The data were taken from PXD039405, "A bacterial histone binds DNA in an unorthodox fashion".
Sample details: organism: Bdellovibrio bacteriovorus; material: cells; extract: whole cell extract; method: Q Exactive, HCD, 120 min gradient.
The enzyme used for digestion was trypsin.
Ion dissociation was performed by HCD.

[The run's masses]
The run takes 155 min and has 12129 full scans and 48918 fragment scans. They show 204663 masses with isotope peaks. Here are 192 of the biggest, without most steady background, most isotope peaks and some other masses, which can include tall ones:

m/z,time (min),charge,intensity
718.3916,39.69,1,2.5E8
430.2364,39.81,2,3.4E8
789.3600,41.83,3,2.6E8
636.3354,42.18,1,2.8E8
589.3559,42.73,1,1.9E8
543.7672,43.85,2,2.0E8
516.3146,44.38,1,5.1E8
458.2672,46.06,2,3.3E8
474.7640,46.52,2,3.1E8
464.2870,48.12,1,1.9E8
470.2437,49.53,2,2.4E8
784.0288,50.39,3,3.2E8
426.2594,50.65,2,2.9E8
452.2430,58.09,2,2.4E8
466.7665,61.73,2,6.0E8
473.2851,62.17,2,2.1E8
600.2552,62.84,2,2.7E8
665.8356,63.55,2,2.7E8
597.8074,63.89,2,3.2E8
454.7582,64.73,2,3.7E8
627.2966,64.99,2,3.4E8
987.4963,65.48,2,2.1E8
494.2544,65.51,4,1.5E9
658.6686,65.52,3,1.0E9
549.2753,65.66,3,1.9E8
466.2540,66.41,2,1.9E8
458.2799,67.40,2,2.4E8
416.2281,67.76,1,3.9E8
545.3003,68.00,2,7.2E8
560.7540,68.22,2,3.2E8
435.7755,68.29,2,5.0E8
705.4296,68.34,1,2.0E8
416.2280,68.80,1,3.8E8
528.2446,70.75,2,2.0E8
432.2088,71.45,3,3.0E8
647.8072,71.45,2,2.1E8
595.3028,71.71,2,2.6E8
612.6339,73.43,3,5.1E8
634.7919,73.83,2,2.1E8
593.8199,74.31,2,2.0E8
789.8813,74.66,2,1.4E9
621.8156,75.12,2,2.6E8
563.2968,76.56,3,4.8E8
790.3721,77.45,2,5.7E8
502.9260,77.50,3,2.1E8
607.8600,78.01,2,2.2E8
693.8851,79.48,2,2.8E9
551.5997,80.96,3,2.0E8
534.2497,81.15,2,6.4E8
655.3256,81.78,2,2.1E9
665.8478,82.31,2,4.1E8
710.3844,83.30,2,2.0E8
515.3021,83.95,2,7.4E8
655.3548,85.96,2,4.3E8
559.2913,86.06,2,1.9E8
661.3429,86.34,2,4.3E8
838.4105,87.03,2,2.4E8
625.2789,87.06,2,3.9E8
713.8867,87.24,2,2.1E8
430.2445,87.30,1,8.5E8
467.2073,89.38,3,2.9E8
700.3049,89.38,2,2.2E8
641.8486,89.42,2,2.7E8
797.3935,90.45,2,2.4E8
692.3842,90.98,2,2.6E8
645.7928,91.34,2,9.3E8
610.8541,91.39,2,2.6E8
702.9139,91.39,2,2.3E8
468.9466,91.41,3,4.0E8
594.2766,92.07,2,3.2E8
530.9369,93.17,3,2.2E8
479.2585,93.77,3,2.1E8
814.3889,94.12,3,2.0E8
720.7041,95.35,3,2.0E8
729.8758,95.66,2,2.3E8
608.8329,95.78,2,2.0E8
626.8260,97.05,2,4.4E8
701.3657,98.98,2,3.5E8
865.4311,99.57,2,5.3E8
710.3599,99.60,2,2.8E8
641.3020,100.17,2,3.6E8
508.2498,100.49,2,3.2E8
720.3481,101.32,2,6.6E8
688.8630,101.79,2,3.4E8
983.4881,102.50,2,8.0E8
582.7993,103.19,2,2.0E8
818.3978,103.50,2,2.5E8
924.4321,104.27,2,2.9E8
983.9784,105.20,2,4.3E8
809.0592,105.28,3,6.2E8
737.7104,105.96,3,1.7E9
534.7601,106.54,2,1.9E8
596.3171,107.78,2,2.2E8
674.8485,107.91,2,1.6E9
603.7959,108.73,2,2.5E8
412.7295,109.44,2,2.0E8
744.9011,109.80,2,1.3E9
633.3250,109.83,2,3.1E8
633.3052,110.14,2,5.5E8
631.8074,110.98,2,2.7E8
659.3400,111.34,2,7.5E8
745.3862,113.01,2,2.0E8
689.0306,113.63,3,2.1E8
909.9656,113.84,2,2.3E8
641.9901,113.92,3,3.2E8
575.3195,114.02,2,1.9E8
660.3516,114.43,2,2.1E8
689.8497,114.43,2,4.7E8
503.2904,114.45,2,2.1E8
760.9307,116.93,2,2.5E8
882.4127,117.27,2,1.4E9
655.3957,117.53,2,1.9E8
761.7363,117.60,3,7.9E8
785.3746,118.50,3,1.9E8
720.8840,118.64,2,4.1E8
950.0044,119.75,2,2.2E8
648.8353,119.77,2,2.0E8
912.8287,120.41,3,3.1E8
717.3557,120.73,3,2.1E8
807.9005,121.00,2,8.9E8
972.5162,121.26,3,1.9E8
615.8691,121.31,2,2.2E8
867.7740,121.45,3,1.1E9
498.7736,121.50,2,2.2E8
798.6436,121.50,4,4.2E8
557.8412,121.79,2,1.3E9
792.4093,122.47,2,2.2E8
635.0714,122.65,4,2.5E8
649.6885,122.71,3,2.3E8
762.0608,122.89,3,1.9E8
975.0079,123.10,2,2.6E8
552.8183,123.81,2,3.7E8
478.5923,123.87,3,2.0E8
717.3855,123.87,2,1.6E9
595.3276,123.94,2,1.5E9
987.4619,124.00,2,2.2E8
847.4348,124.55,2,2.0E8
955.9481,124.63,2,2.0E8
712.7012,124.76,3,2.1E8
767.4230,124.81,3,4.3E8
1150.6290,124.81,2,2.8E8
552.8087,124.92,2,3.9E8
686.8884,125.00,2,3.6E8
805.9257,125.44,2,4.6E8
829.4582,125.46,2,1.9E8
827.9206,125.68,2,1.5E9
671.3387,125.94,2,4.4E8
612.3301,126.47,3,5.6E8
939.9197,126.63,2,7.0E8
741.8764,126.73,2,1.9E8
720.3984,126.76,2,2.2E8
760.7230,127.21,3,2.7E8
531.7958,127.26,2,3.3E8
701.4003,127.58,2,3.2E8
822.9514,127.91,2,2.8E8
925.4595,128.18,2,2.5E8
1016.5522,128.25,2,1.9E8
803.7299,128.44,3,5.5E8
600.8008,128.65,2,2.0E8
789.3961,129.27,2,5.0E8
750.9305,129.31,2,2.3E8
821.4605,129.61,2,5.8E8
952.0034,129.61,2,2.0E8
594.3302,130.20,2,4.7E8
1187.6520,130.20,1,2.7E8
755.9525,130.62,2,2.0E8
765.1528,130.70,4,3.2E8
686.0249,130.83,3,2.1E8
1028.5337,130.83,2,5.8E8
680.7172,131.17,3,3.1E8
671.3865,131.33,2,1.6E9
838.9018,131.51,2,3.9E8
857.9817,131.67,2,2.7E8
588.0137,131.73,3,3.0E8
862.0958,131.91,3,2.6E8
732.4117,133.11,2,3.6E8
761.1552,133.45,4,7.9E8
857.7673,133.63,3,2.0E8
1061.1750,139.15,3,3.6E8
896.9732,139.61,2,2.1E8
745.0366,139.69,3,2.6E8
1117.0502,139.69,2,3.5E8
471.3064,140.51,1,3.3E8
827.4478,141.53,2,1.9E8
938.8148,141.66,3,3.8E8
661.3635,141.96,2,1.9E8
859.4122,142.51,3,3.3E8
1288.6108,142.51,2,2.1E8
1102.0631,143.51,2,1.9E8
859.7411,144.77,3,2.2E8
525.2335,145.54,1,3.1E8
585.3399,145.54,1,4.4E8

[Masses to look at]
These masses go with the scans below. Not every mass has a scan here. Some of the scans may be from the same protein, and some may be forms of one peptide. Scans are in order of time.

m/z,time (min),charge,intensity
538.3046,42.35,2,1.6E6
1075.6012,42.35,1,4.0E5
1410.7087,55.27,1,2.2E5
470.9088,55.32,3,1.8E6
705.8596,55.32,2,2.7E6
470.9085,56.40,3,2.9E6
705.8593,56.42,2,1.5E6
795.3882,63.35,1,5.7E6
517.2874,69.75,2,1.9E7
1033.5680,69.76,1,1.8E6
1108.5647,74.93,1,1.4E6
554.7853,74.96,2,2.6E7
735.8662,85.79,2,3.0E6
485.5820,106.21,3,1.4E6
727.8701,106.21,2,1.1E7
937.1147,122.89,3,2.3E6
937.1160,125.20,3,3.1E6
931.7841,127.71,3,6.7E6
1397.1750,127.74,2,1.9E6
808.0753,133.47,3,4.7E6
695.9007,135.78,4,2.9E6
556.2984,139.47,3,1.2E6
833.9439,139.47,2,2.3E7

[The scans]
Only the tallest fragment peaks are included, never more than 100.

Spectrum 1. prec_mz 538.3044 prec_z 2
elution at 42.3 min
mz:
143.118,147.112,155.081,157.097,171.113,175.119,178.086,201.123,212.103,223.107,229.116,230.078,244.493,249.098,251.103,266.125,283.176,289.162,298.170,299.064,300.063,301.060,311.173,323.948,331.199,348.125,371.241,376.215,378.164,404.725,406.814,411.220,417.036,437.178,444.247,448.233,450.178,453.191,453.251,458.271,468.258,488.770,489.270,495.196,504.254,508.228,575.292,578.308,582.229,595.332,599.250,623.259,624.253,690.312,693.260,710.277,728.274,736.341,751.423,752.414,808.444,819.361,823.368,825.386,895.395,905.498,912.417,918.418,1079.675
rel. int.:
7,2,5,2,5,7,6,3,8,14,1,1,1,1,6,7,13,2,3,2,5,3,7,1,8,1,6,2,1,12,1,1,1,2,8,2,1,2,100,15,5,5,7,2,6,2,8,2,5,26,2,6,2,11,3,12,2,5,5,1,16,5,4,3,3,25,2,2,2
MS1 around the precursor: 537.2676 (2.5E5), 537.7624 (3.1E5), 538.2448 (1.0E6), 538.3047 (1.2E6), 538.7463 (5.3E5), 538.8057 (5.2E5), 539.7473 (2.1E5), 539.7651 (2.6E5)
Candidate peptides: {"VAPGGVHSPVR": 0.99}
Protein: Glutamate-1-semialdehyde 2,1-aminomutase (hemL, Q6MHT9)
Peaks accounted for: y(1) (175.12), y(3) (371.24), y(4) (458.27), y(5) (595.33), y(5)^2+ (298.17), y(7) (751.42), y(7)^2+ (376.22), y(8) (808.44), y(8)^2+ (404.73), y(9) (905.50), y(9)^2+ (453.25), y(10)^2+ (488.77), b(2) (171.11), y(5)-NH3 (578.31), y(5)-H2O^2+ (289.16), y(9)-H2O^2+ (444.25), a(2) (143.12), internal PG (155.08), internal PGG (212.10), internal PGGV (311.17), internal PGGVH (448.23)
Apparently also in the isolation window: GVVEDAGGTGGR [z=2] - b(2) (157.10), y(6) (504.25), y(7) (575.29), y(8) (690.31), y(9) (819.36)

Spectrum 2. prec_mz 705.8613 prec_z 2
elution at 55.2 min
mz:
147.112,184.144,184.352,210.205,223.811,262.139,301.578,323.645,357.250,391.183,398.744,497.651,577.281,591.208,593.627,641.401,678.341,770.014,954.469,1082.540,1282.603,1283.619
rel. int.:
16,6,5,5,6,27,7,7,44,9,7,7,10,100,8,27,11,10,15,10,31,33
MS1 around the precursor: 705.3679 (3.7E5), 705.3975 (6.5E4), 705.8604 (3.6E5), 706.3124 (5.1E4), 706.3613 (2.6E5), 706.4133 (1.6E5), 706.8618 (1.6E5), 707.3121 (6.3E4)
Candidate peptides: {"KAEGAYLTSVEDK": 0.99}
Protein: Glutamate-1-semialdehyde 2,1-aminomutase (hemL, Q6MHT9)
Peaks accounted for: y(1) (147.11), y(2) (262.14), y(3) (391.18), y(5) (577.28), y(6) (678.34), y(8) (954.47), y(10) (1082.54), y(12) (1282.60)

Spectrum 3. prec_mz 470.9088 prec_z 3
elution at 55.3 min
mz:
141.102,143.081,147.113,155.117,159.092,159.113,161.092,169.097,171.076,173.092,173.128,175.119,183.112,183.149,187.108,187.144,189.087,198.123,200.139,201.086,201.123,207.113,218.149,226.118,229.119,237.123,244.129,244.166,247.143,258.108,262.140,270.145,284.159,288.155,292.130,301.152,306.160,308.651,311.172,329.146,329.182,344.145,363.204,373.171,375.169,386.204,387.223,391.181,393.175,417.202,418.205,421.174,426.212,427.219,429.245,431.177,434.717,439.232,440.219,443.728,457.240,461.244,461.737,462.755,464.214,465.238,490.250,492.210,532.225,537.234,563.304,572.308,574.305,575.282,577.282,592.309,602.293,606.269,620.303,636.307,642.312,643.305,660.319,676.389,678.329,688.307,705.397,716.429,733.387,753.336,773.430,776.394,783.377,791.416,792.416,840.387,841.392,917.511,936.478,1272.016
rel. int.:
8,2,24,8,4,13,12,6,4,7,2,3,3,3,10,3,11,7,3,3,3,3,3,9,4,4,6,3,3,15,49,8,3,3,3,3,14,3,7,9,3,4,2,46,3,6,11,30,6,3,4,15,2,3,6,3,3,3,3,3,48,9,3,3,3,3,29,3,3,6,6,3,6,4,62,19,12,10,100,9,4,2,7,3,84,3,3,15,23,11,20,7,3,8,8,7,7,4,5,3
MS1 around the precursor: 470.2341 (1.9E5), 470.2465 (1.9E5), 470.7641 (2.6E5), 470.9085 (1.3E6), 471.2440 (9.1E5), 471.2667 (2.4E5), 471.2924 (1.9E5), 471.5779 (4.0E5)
The same neutral mass as scan 2, at another charge and at about the same time. The peaks in common include scan 2's y(1), y(2), y(3), y(5) and y(6).
Candidate peptides: {"KAEGAYLTSVEDK": 0.99}
Protein: Glutamate-1-semialdehyde 2,1-aminomutase (hemL, Q6MHT9)
Peaks accounted for: y(1) (147.11), y(2) (262.14), y(3) (391.18), y(4) (490.25), y(5) (577.28), y(6) (678.33), y(7) (791.42), b(2) (200.14), b(3) (329.18), b(4) (386.20), b(5) (457.24), b(6) (620.30), b(7) (733.39), y(2)-H2O (244.13), y(3)-H2O (373.17), y(6)-H2O (660.32), b(2)-NH3 (183.11), b(3)-H2O (311.17), b(5)-H2O (439.23), b(5)-NH3 (440.22), b(6)-H2O (602.29), a(5) (429.25), a(6) (592.31), a(7) (705.40), prec-NH3^3+ (465.24), internal SV-CO (159.11), internal TS-CO (161.09), internal SV-H2O (169.10), internal TS-H2O (171.08), internal AE-CO (173.09), internal SV (187.11), internal TS (189.09), internal AE (201.09), internal VE-CO (201.12), internal VE (229.12), internal AEG (258.11), internal TSV-H2O (270.15), internal TSV (288.16), internal GAY (292.13), internal AEGA (329.15), internal VED (344.15), internal EGAY (421.17), internal SVED (431.18)

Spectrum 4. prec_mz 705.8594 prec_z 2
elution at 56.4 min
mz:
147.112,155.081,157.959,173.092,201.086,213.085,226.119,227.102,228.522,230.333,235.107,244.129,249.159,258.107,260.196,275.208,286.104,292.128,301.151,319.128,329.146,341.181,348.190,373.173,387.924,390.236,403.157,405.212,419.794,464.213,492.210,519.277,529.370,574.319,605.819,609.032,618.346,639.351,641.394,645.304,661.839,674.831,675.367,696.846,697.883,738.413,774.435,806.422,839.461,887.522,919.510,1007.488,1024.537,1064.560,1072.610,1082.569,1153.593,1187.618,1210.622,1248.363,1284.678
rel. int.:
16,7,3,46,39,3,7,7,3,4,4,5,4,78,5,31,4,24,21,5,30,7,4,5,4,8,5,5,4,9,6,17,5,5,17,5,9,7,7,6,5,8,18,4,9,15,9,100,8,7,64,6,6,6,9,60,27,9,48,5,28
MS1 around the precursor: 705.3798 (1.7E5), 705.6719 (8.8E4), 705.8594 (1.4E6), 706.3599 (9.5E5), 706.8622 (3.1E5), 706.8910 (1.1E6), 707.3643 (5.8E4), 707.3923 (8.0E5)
Candidate peptides: {"AEGAYLTSVEDKK": 0.99}
Protein: Glutamate-1-semialdehyde 2,1-aminomutase (hemL, Q6MHT9)
Peaks accounted for: y(1) (147.11), y(2) (275.21), y(3) (390.24), y(4) (519.28), y(5) (618.35), y(7) (806.42), y(8) (919.51), y(9) (1082.57), y(10) (1153.59), y(11) (1210.62), y(11)^2+ (605.82), b(2) (201.09), b(3) (258.11), b(4) (329.15), b(5) (492.21), y(9)-H2O (1064.56), y(12)-NH3^2+ (661.84), a(2) (173.09), a(4) (301.15), a(5) (464.21), prec-H2O^2+ (696.85), internal AY (235.11), internal DK (244.13), internal GAY (292.13), internal AYL (348.19), internal EDK (373.17), internal GAYL (405.21)

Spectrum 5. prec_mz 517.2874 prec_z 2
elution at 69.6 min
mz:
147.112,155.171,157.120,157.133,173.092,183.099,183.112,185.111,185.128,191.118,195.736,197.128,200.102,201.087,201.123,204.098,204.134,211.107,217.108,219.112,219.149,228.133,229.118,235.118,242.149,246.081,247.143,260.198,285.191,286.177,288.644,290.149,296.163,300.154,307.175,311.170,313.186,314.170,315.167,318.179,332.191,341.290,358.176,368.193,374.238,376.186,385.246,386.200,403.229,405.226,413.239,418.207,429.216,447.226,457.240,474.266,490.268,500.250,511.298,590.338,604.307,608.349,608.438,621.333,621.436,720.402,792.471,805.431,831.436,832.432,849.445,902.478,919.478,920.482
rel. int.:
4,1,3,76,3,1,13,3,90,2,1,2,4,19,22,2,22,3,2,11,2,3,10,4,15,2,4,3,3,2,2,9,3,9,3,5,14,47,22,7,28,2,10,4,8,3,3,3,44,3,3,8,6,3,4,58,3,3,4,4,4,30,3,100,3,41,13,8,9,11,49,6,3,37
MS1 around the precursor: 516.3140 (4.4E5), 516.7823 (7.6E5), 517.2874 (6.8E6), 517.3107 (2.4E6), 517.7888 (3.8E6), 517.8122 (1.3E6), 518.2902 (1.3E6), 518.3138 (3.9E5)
Candidate peptides: {"LAEVFAAQGK": 0.99}
Protein: Glutamate-1-semialdehyde 2,1-aminomutase (hemL, Q6MHT9)
Peaks accounted for: y(1) (147.11), y(2) (204.13), y(3) (332.19), y(4) (403.23), y(5) (474.27), y(6) (621.33), y(6)^2+ (311.17), y(7) (720.40), y(8) (849.45), y(9) (920.48), b(2) (185.13), b(3) (314.17), b(4) (413.24), y(3)-NH3 (315.17), y(4)-NH3 (386.20), y(5)-NH3 (457.24), y(6)-NH3 (604.31), y(8)-H2O (831.44), y(9)-H2O (902.48), b(3)-H2O (296.16), a(2) (157.13), a(3) (286.18), a(4) (385.25), internal AE-CO (173.09), internal FA-CO (191.12), internal AQ (200.10), internal AE (201.09), internal EV-CO (201.12), internal EV-H2O (211.11), internal FA (219.11), internal VF-CO (219.15), internal EV (229.12), internal VF (247.14), internal FAA (290.15), internal AEV (300.15), internal VFA (318.18), internal EVF-H2O (358.18), internal EVF (376.19), internal FAAQ (418.21)
Apparently also in the isolation window: GAIALPHGLGK [z=2] - b(3) (242.15), b(4) (313.19), y(4) (374.24), y(5) (511.30), y(6) (608.35), y(8) (792.47)

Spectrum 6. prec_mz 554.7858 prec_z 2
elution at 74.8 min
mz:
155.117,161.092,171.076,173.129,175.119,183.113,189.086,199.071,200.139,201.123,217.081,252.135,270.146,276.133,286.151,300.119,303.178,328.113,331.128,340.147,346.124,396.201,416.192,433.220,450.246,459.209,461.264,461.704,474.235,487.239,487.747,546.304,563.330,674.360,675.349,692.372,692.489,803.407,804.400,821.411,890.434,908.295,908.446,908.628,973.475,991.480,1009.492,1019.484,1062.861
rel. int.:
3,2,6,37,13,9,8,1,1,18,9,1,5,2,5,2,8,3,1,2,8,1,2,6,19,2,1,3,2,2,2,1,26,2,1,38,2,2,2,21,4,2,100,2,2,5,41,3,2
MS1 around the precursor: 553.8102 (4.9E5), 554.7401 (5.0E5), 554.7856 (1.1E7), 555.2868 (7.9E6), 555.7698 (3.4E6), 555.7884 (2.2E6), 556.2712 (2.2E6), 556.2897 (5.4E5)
Candidate peptides: {"VTSEELFQR": 0.99}
Protein: Glutamate-1-semialdehyde 2,1-aminomutase (hemL, Q6MHT9)
Peaks accounted for: y(1) (175.12), y(2) (303.18), y(3) (450.25), y(4) (563.33), y(5) (692.37), y(6) (821.41), y(7) (908.45), y(8) (1009.49), b(2) (201.12), y(2)-NH3 (286.15), y(3)-NH3 (433.22), y(4)-NH3 (546.30), y(5)-H2O (674.36), y(5)-NH3 (675.35), y(6)-H2O (803.41), y(7)-H2O (890.43), y(8)-H2O (991.48), b(2)-H2O (183.11), b(3)-H2O (270.15), a(2) (173.13), internal TS-CO (161.09), internal TS-H2O (171.08), internal TS (189.09), internal SE-H2O (199.07), internal SE (217.08), internal FQ (276.13), internal SEE-H2O (328.11), internal SEE (346.12), internal SEEL (459.21)

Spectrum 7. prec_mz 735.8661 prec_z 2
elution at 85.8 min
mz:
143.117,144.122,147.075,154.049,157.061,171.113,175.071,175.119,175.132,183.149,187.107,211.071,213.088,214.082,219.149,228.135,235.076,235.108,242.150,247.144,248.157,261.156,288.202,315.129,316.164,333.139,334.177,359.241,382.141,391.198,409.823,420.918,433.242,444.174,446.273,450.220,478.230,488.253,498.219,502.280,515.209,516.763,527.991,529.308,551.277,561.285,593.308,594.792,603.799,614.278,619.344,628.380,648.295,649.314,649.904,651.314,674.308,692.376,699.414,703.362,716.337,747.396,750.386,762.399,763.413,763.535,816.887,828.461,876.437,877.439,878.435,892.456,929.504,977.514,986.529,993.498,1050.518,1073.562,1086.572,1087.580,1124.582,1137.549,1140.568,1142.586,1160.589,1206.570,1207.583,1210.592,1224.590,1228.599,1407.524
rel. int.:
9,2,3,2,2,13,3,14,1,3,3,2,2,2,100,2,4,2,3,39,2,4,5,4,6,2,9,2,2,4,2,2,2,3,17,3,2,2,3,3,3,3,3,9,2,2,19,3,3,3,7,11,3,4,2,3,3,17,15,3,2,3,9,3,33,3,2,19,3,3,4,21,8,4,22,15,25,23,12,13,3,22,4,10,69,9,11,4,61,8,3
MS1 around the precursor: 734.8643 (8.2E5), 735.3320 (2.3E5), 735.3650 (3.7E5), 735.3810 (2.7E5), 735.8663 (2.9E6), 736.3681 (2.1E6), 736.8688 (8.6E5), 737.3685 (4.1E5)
Candidate peptides: {"FVSSGTEAVM(ox)SALR": 0.99}
Protein: Glutamate-1-semialdehyde 2,1-aminomutase (hemL, Q6MHT9)
Peaks accounted for: y(1) (175.12), y(2) (288.20), y(3) (359.24), y(4) (446.27), y(5) (593.31), y(6) (692.38), y(7) (763.41), y(8) (892.46), y(9) (993.50), y(10) (1050.52), y(11) (1137.55), y(12) (1224.59), b(2) (247.14), b(3) (334.18), b(5) (478.23), b(9) (878.44), y(5)-CH4SO (529.31), y(6)-CH4SO (628.38), y(7)-CH4SO (699.41), y(8)-CH4SO (828.46), y(9)-CH4SO (929.50), y(9)-H2O^2+ (488.25), y(10)-CH4SO (986.53), y(10)-H2O^2+ (516.76), y(11)-CH4SO (1073.56), y(12)-CH4SO (1160.59), y(12)-H2O (1206.57), y(12)-H2O^2+ (603.80), b(3)-H2O (316.16), a(2) (219.15), internal AV-CO (143.12), internal SS-CO (147.08), internal SS-H2O (157.06), internal AV (171.11), internal SS (175.07), internal VS (187.11), internal M(ox)S (235.08), internal SSGT (333.14), internal AV-CO 13C (144.12), y(12)-H2O 13C (1207.58)

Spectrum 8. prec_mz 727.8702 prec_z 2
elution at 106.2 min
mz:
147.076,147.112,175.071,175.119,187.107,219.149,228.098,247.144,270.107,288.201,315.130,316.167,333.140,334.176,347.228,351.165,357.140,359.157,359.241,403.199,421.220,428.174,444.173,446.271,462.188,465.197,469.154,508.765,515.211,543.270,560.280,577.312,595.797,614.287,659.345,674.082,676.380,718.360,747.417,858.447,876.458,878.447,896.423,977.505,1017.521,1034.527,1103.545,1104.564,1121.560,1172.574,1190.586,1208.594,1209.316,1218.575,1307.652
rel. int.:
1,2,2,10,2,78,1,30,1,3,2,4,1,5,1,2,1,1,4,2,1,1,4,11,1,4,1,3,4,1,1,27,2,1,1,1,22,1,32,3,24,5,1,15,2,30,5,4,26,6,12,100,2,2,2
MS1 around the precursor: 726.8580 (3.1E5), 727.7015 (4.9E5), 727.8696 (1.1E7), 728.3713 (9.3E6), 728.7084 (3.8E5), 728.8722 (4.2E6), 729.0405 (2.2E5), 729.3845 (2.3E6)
Relative to scan 7, this peptide measures about 15.99 Da lighter. The peaks in common include scan 7's b(2), b(3), y(1), y(2), y(3) and y(4). Shifted by that mass: that scan's y(5) to 577.31, y(6) to 676.38, y(7) to 747.42, y(8) to 876.46, y(9) to 977.51.
Candidate peptides: {"FVSSGTEAVMSALR": 0.99}
Protein: Glutamate-1-semialdehyde 2,1-aminomutase (hemL, Q6MHT9)
Peaks accounted for: y(1) (175.12), y(2) (288.20), y(3) (359.24), y(4) (446.27), y(5) (577.31), y(6) (676.38), y(7) (747.42), y(8) (876.46), y(9) (977.51), y(10) (1034.53), y(11) (1121.56), y(12) (1208.59), y(13) (1307.65), b(2) (247.14), b(3) (334.18), y(5)-NH3 (560.28), y(8)-H2O (858.45), y(10)-H2O^2+ (508.77), y(11)-H2O (1103.55), y(12)-H2O (1190.59), y(12)-H2O^2+ (595.80), b(3)-H2O (316.17), b(4)-H2O (403.20), a(2) (219.15), internal SS-CO (147.08), internal SS (175.07), internal VS (187.11), internal SSGT (333.14), internal GTEA (359.16)

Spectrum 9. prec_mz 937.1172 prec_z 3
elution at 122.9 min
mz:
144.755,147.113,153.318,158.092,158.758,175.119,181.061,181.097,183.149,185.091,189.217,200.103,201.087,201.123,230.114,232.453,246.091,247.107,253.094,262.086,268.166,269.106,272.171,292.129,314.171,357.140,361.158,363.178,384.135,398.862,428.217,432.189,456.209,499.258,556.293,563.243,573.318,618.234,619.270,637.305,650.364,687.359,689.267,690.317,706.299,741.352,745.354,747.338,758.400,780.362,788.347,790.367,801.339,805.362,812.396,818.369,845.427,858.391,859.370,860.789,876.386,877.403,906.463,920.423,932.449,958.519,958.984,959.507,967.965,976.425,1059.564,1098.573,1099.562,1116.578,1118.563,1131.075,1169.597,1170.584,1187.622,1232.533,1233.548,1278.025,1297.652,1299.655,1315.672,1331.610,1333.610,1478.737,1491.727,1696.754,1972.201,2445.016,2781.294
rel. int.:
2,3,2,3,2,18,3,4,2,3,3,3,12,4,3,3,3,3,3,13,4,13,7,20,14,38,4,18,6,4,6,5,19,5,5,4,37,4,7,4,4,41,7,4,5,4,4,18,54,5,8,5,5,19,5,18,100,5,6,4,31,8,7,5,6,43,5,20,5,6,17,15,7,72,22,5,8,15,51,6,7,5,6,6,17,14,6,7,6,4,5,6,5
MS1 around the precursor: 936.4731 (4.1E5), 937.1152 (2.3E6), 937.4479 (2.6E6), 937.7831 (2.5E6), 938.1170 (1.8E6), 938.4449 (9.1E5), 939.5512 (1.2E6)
Candidate peptides: {"AELMNM(ox)VAPSGDVYQAGTLSANPIGMR": 0.60, "AELM(ox)NMVAPSGDVYQAGTLSANPIGMR": 0.35}
Protein: Glutamate-1-semialdehyde 2,1-aminomutase (hemL, Q6MHT9)
Peaks accounted for (top candidate): y(1) (175.12), y(3) (363.18), y(5) (573.32), y(6) (687.36), y(7) (758.40), y(8) (845.43), y(9) (958.52), y(10) (1059.56), y(11) (1116.58), y(12) (1187.62), y(13) (1315.67), y(14) (1478.74), b(2) (201.09), b(3) (314.17), b(6) (706.30), b(7) (805.36), b(8) (876.39), b(12) (1232.53), b(13) (1331.61), y(1)-NH3 (158.09), y(5)-NH3 (556.29), y(11)-H2O (1098.57), y(11)-NH3 (1099.56), y(12)-H2O (1169.60), y(12)-NH3 (1170.58), y(13)-H2O (1297.65), b(6)-NH3 (689.27), b(7)-NH3 (788.35), b(8)-CH4SO (812.40), b(8)-H2O (858.39), b(8)-NH3 (859.37), internal PS (185.09), internal QA (200.10), internal LS (201.12), internal AGT (230.11), internal MN (246.09), internal NM(ox) (262.09), internal VAP (268.17), internal YQ (292.13), internal PSGD (357.14), internal NM(ox)VA (432.19), internal PSGDV (456.21), internal PSGDVY (619.27)

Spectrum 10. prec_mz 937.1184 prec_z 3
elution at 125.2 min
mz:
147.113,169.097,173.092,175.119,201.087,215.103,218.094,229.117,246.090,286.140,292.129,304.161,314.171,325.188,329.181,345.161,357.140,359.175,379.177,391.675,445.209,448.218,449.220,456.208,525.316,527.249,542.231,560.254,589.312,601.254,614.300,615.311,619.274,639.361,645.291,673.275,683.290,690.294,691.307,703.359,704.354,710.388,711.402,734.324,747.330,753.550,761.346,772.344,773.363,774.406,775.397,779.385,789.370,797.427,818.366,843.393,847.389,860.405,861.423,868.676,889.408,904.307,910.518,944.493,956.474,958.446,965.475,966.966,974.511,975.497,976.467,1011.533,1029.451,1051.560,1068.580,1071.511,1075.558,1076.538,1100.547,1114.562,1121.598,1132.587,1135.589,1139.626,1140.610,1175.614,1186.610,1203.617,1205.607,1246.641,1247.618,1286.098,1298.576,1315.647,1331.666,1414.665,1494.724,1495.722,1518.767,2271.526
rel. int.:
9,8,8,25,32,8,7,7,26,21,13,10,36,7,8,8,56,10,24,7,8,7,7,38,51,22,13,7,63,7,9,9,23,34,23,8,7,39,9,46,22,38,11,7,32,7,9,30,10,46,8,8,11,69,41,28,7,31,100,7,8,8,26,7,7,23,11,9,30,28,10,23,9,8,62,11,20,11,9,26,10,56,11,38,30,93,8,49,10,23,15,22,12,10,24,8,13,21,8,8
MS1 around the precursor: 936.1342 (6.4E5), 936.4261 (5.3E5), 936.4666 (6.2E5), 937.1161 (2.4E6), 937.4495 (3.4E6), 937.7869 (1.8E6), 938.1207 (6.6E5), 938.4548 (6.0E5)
Candidate peptides: {"AELMNMVAPSGDVYQAGTLSANPIGM(ox)R": 0.99}
Protein: Glutamate-1-semialdehyde 2,1-aminomutase (hemL, Q6MHT9)
Peaks accounted for: y(1) (175.12), y(3) (379.18), y(5) (589.31), y(6) (703.36), y(7) (774.41), y(8) (861.42), y(9) (974.51), y(10) (1075.56), y(11) (1132.59), y(12) (1203.62), y(13) (1331.67), y(14) (1494.72), b(2) (201.09), b(3) (314.17), b(4) (445.21), b(6) (690.29), b(7) (789.37), b(8) (860.41), y(5)-CH4SO (525.32), y(6)-CH4SO (639.36), y(8)-CH4SO (797.43), y(9)-CH4SO (910.52), y(11)-CH4SO (1068.58), y(11)-H2O (1114.56), y(12)-NH3 (1186.61), y(19)-NH3^2+ (966.97), b(5)-NH3 (542.23), b(6)-NH3 (673.28), b(7)-NH3 (772.34), b(13)-NH3 (1298.58), a(2) (173.09), internal NPI (325.19), internal NMV (345.16), internal PSGD (357.14), internal LMN (359.18), internal PSGDV (456.21), internal PSGDVY (619.27), y(14) 13C (1495.72)
Apparently also in the isolation window: VDAAGNTAPLSVMTVDWK [z=2] - y(1) (147.11), b(2) (215.10), b(3) (286.14), y(3) (448.22), y(8) (965.48), y(10) (1175.61), y(14) (1518.77)

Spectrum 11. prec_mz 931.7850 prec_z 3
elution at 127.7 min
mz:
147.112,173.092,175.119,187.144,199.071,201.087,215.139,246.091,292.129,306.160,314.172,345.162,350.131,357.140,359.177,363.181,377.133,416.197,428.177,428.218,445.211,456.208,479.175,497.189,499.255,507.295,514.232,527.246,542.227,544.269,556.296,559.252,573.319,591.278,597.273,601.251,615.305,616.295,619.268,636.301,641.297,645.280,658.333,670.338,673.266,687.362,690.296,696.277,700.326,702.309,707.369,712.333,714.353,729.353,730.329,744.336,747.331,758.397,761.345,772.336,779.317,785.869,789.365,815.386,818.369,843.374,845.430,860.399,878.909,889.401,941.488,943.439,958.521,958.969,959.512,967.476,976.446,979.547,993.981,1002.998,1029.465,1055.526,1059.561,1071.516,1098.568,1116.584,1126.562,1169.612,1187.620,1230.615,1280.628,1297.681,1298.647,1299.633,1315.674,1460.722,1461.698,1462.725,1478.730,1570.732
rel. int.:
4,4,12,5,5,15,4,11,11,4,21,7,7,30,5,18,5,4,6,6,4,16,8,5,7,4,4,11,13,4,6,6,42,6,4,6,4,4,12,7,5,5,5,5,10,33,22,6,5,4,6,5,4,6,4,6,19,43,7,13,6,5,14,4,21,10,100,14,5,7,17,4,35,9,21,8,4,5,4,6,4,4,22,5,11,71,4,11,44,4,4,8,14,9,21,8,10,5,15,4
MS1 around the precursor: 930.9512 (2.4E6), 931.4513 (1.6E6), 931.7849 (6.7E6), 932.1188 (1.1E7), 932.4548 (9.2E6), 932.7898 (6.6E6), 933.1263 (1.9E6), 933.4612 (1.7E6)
Compared with scan 10, this peptide measures about 16.00 Da lighter. Shared peaks include scan 10's b(2), b(3), b(4), b(6), b(7), b(8) and y(1). Moved by the same mass: that scan's y(3) to 363.18, y(5) to 573.32, y(6) to 687.36, y(7) to 758.40, y(8) to 845.43.
Candidate peptides: {"AELMNMVAPSGDVYQAGTLSANPIGMR": 0.99}
Protein: Glutamate-1-semialdehyde 2,1-aminomutase (hemL, Q6MHT9)
Peaks accounted for: y(1) (175.12), y(2) (306.16), y(3) (363.18), y(5) (573.32), y(6) (687.36), y(7) (758.40), y(8) (845.43), y(9) (958.52), y(10) (1059.56), y(11) (1116.58), y(12) (1187.62), y(13) (1315.67), y(14) (1478.73), y(19)^2+ (967.48), y(20)^2+ (1003.00), b(2) (201.09), b(3) (314.17), b(4) (445.21), b(5) (559.25), b(6) (690.30), b(7) (789.37), b(8) (860.40), y(5)-NH3 (556.30), y(6)-NH3 (670.34), y(9)-NH3 (941.49), y(11)-H2O (1098.57), y(12)-H2O (1169.61), y(13)-H2O (1297.68), y(13)-NH3 (1298.65), y(14)-H2O (1460.72), y(19)-NH3^2+ (958.97), y(20)-H2O^2+ (993.98), b(5)-NH3 (542.23), b(6)-NH3 (673.27), b(7)-NH3 (772.34), b(8)-NH3 (843.37), a(2) (173.09), internal TL-CO (187.14), internal TL (215.14), internal MN (246.09), internal YQ (292.13), internal NMV (345.16), internal PSGD (357.14), internal LMN (359.18), internal MNM (377.13), internal NMVA (416.20), internal PSGDV (456.21), internal PSGDVY (619.27)

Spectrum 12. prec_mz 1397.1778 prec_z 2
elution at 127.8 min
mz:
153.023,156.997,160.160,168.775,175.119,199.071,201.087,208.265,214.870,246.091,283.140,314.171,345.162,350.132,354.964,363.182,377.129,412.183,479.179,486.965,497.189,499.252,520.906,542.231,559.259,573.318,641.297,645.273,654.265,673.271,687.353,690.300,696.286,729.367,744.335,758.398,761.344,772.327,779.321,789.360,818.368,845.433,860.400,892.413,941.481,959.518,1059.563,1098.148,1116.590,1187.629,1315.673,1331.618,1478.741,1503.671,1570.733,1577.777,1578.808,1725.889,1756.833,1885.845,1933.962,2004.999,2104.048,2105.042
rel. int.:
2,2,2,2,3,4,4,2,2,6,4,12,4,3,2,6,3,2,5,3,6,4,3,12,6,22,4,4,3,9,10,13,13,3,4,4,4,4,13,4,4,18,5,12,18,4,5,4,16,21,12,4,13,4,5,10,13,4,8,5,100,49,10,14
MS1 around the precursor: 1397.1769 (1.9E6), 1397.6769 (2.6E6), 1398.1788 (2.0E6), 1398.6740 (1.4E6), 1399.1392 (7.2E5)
The same neutral mass as scan 11, at another charge and at about the same time. Shared peaks include that scan's y(6), y(7), y(8), y(10), y(11), y(12), y(13) and y(14).
Candidate peptides: {"AELMNMVAPSGDVYQAGTLSANPIGMR": 0.99}
Protein: Glutamate-1-semialdehyde 2,1-aminomutase (hemL, Q6MHT9)
Peaks accounted for: y(1) (175.12), y(3) (363.18), y(5) (573.32), y(6) (687.35), y(7) (758.40), y(8) (845.43), y(10) (1059.56), y(11) (1116.59), y(12) (1187.63), y(13) (1315.67), y(14) (1478.74), y(19) (1933.96), y(20) (2005.00), y(21) (2104.05), b(2) (201.09), b(3) (314.17), b(5) (559.26), b(6) (690.30), b(7) (789.36), b(8) (860.40), y(9)-NH3 (941.48), b(5)-NH3 (542.23), b(6)-NH3 (673.27), b(7)-NH3 (772.33), internal MN (246.09), internal ANP (283.14), internal NMV (345.16), internal MNM (377.13), y(21) 13C (2105.04)

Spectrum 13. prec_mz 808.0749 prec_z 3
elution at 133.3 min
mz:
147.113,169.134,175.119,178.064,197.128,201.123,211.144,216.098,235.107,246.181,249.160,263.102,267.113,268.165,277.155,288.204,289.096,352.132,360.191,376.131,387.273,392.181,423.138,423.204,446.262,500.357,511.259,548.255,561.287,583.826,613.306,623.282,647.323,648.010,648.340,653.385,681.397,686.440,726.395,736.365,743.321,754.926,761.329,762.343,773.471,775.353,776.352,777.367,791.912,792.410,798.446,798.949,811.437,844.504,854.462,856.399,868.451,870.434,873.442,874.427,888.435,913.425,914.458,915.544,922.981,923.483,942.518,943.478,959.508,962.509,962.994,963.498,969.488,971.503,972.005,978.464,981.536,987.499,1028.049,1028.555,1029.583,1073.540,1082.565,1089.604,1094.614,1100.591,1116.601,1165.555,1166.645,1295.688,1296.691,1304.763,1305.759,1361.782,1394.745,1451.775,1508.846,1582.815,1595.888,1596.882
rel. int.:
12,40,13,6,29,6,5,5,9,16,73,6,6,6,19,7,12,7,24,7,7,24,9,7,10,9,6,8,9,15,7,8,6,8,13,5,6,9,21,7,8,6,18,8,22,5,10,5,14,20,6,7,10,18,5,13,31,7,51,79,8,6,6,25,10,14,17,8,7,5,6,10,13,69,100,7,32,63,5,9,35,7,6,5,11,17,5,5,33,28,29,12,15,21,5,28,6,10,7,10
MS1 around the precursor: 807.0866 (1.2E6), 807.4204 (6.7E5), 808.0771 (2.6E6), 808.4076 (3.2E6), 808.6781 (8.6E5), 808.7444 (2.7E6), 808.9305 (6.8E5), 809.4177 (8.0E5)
Candidate peptides: {"YIDFC(cam)QSFGPLILGHLDAEVK": 0.99}
Protein: Glutamate-1-semialdehyde 2,1-aminomutase (hemL, Q6MHT9)
Peaks accounted for: y(1) (147.11), y(2) (246.18), y(4) (446.26), y(5) (561.29), y(7) (811.44), y(8) (868.45), y(9) (981.54), y(10) (1094.61), y(12) (1304.76), y(13) (1361.78), y(13)^2+ (681.40), y(14) (1508.85), y(14)^2+ (754.93), y(15) (1595.89), y(15)^2+ (798.45), y(19)^2+ (1073.54), b(2) (277.16), b(3) (392.18), a(2) (249.16), internal GPL (268.17), internal C(cam)QS (376.13), y(15)^2+ 13C (798.95), y(12) 13C (1305.76), y(15) 13C (1596.88)

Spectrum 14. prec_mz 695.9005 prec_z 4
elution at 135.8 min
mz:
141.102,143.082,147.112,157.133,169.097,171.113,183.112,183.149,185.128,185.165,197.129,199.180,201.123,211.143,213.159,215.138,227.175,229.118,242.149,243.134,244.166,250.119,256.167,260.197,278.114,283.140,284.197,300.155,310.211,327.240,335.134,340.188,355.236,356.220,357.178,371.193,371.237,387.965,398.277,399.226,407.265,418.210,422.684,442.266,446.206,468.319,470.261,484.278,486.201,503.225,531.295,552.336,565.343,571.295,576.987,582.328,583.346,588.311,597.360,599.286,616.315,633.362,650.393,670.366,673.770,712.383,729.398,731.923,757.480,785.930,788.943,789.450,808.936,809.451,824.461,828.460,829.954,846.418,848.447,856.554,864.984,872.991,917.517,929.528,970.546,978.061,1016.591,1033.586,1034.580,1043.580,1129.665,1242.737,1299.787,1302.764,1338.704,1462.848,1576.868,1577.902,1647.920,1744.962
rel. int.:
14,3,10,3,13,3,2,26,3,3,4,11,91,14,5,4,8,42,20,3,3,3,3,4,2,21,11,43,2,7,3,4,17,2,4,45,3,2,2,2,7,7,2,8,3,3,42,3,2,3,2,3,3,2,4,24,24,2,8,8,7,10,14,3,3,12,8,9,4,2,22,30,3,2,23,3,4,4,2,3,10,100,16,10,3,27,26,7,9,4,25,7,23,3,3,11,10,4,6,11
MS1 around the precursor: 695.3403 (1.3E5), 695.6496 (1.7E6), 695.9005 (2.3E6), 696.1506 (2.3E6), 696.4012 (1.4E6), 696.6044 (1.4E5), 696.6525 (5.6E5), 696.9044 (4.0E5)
Candidate peptides: {"DIAAVIIEPLPANYGLLVQRPEFLK at M+1": 0.99}
Protein: Glutamate-1-semialdehyde 2,1-aminomutase (hemL, Q6MHT9)
Peaks accounted for: y(1) (147.11), y(2) (260.20), y(3) (407.27), y(5) (633.36), y(6) (789.45), y(7) (917.52), y(8) (1016.59), y(9) (1129.67), y(9)^2+ (565.34), y(10) (1242.74), y(11) (1299.79), y(11)^2+ (650.39), y(12) (1462.85), y(12)^2+ (731.92), y(13) (1576.87), y(13)^2+ (788.94), y(14) (1647.92), y(14)^2+ (824.46), y(15) (1744.96), y(15)^2+ (872.99), y(15)^3+ (582.33), y(16)^2+ (929.53), y(17)^2+ (978.06), b(2) (229.12), b(3) (300.16), b(4) (371.19), b(5) (470.26), b(6) (583.35), y(18)-H2O^2+ (1033.59), a(2) (201.12), a(5) (442.27), internal PA-CO (141.10), internal AA (143.08), internal IA-CO (157.13), internal PA (169.10), internal AV (171.11), internal PL-CO (183.15), internal IA (185.13), internal VI-CO (185.17), internal II-CO (199.18), internal PL (211.14), internal VI (213.16), internal IE-CO (215.14), internal II (227.18), internal AAV (242.15), internal IE (243.13), internal NY-CO (250.12), internal IAA (256.17), internal NY (278.11), internal PAN (283.14), internal AVI (284.20), internal NYG (335.13), internal IEP (340.19), internal IAAV (355.24), internal IIE (356.22), internal PANY (446.21), internal PANYG (503.23)

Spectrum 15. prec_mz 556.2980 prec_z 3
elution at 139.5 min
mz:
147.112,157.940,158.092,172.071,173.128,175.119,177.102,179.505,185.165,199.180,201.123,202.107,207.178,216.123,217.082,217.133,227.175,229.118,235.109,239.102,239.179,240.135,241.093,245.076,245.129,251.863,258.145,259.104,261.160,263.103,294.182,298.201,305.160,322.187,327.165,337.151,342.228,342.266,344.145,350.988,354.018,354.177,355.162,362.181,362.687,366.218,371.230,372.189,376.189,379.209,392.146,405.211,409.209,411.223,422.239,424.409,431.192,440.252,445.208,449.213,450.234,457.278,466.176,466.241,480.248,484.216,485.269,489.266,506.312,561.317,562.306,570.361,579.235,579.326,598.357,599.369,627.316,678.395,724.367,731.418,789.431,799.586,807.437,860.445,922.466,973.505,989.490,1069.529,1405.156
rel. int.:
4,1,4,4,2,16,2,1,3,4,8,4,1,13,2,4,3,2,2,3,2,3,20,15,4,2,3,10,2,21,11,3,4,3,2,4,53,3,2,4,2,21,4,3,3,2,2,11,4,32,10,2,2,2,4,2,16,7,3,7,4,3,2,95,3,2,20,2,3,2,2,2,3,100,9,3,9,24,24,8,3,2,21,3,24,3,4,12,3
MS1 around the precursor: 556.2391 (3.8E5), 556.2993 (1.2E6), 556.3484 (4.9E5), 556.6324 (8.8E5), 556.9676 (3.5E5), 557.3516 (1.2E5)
Candidate peptides: {"NGSLLIFDEVISGFR": 0.99}
Protein: Glutamate-1-semialdehyde 2,1-aminomutase (hemL, Q6MHT9)
Peaks accounted for: y(1) (175.12), y(2) (322.19), y(3) (379.21), y(4) (466.24), y(5) (579.33), y(6) (678.40), y(7) (807.44), y(8) (922.47), y(9) (1069.53), b(2) (172.07), b(3) (259.10), b(4) (372.19), b(5) (485.27), b(6) (598.36), b(8) (860.45), b(9) (989.49), y(1)-NH3 (158.09), y(2)-NH3 (305.16), y(3)-NH3 (362.18), y(4)-NH3 (449.21), y(5)-H2O (561.32), y(7)-H2O (789.43), b(3)-H2O (241.09), b(4)-H2O (354.18), b(4)-NH3 (355.16), a(5) (457.28), a(6) (570.36), internal SL-CO (173.13), internal LL-CO (199.18), internal SL (201.12), internal DE-CO (217.08), internal LL (227.18), internal EV (229.12), internal FD-CO (235.11), internal GSL-H2O (240.14), internal DE (245.08), internal GSL (258.15), internal IF (261.16), internal FD (263.10), internal DEV (344.15), internal GSLL (371.23), internal IFD (376.19), internal FDE (392.15), internal ISGF (405.21)

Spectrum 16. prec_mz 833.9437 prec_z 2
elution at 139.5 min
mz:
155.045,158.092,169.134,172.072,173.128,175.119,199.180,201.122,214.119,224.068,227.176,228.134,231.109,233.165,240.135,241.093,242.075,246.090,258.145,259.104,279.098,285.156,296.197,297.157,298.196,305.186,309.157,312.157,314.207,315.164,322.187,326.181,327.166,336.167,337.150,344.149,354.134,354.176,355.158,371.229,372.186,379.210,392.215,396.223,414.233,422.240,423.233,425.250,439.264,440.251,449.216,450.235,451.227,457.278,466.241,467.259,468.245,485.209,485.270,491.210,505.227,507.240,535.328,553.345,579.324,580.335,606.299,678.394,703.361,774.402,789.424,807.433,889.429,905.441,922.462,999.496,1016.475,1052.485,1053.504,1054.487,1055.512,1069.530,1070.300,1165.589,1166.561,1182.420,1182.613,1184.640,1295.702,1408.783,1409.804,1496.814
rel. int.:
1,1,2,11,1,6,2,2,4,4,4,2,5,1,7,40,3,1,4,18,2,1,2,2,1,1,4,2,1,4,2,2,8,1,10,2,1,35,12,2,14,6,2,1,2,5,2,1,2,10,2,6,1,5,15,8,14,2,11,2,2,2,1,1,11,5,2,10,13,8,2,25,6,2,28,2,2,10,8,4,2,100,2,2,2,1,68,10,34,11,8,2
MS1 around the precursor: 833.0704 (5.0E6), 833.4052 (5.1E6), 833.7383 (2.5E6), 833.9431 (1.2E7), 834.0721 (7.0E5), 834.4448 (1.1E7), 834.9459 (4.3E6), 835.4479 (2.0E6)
Same neutral mass as scan 15, at another charge and at about the same time. Shared peaks include scan 15's y(2), y(3), y(4), y(5), y(6), y(7), y(8) and y(9).
Candidate peptides: {"NGSLLIFDEVISGFR": 0.99}
Protein: Glutamate-1-semialdehyde 2,1-aminomutase (hemL, Q6MHT9)
Peaks accounted for: y(1) (175.12), y(2) (322.19), y(3) (379.21), y(4) (466.24), y(5) (579.32), y(6) (678.39), y(7) (807.43), y(8) (922.46), y(9) (1069.53), y(10) (1182.61), y(11) (1295.70), y(12) (1408.78), b(2) (172.07), b(3) (259.10), b(4) (372.19), b(5) (485.27), y(1)-NH3 (158.09), y(4)-NH3 (449.22), y(7)-H2O (789.42), y(8)-NH3 (905.44), y(10)-NH3 (1165.59), b(2)-NH3 (155.05), b(3)-H2O (241.09), b(3)-NH3 (242.08), b(4)-H2O (354.18), b(4)-NH3 (355.16), b(5)-H2O (467.26), b(5)-NH3 (468.25), a(3) (231.11), a(5) (457.28), internal SL-CO (173.13), internal LL-CO (199.18), internal SL (201.12), internal LL (227.18), internal GSL-H2O (240.14), internal GSL (258.15), internal SLL-H2O (296.20), internal SLL (314.21), internal GSLL (371.23), internal FDEV (491.21), internal IFDE (505.23)

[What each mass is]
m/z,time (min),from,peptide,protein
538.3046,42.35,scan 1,VAPGGVHSPVR,hemL
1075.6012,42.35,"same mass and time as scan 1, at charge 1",VAPGGVHSPVR,hemL
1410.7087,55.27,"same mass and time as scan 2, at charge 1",KAEGAYLTSVEDK,hemL
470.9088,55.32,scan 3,KAEGAYLTSVEDK,hemL
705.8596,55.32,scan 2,KAEGAYLTSVEDK,hemL
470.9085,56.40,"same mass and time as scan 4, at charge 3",AEGAYLTSVEDKK,hemL
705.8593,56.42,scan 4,AEGAYLTSVEDKK,hemL
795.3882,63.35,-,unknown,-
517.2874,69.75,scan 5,LAEVFAAQGK,hemL
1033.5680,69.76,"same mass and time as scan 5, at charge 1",LAEVFAAQGK,hemL
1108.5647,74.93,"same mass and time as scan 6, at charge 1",VTSEELFQR,hemL
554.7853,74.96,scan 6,VTSEELFQR,hemL
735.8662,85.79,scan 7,FVSSGTEAVM(ox)SALR,hemL
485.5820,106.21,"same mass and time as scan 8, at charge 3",FVSSGTEAVMSALR,hemL
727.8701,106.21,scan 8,FVSSGTEAVMSALR,hemL
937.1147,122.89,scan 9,AELMNM(ox)VAPSGDVYQAGTLSANPIGMR (site uncertain),hemL
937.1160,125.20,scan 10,AELMNMVAPSGDVYQAGTLSANPIGM(ox)R,hemL
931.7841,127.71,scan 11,AELMNMVAPSGDVYQAGTLSANPIGMR,hemL
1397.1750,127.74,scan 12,AELMNMVAPSGDVYQAGTLSANPIGMR,hemL
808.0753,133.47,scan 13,YIDFC(cam)QSFGPLILGHLDAEVK,hemL
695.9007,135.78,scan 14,DIAAVIIEPLPANYGLLVQRPEFLK at M+1,hemL
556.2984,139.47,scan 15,NGSLLIFDEVISGFR,hemL
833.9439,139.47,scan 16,NGSLLIFDEVISGFR,hemL

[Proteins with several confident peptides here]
- Scans 1, 2, 3, 4, 5, 6, 7, 8, 9, 10, 11, 12, 13, 14, 15 and 16: 10 peptides of Glutamate-1-semialdehyde 2,1-aminomutase (hemL, Q6MHT9). These scans cover residues 4-12, 16-26, 40-74, 113-126, 189-223, 232-246 and 282-308 of its 426 residues.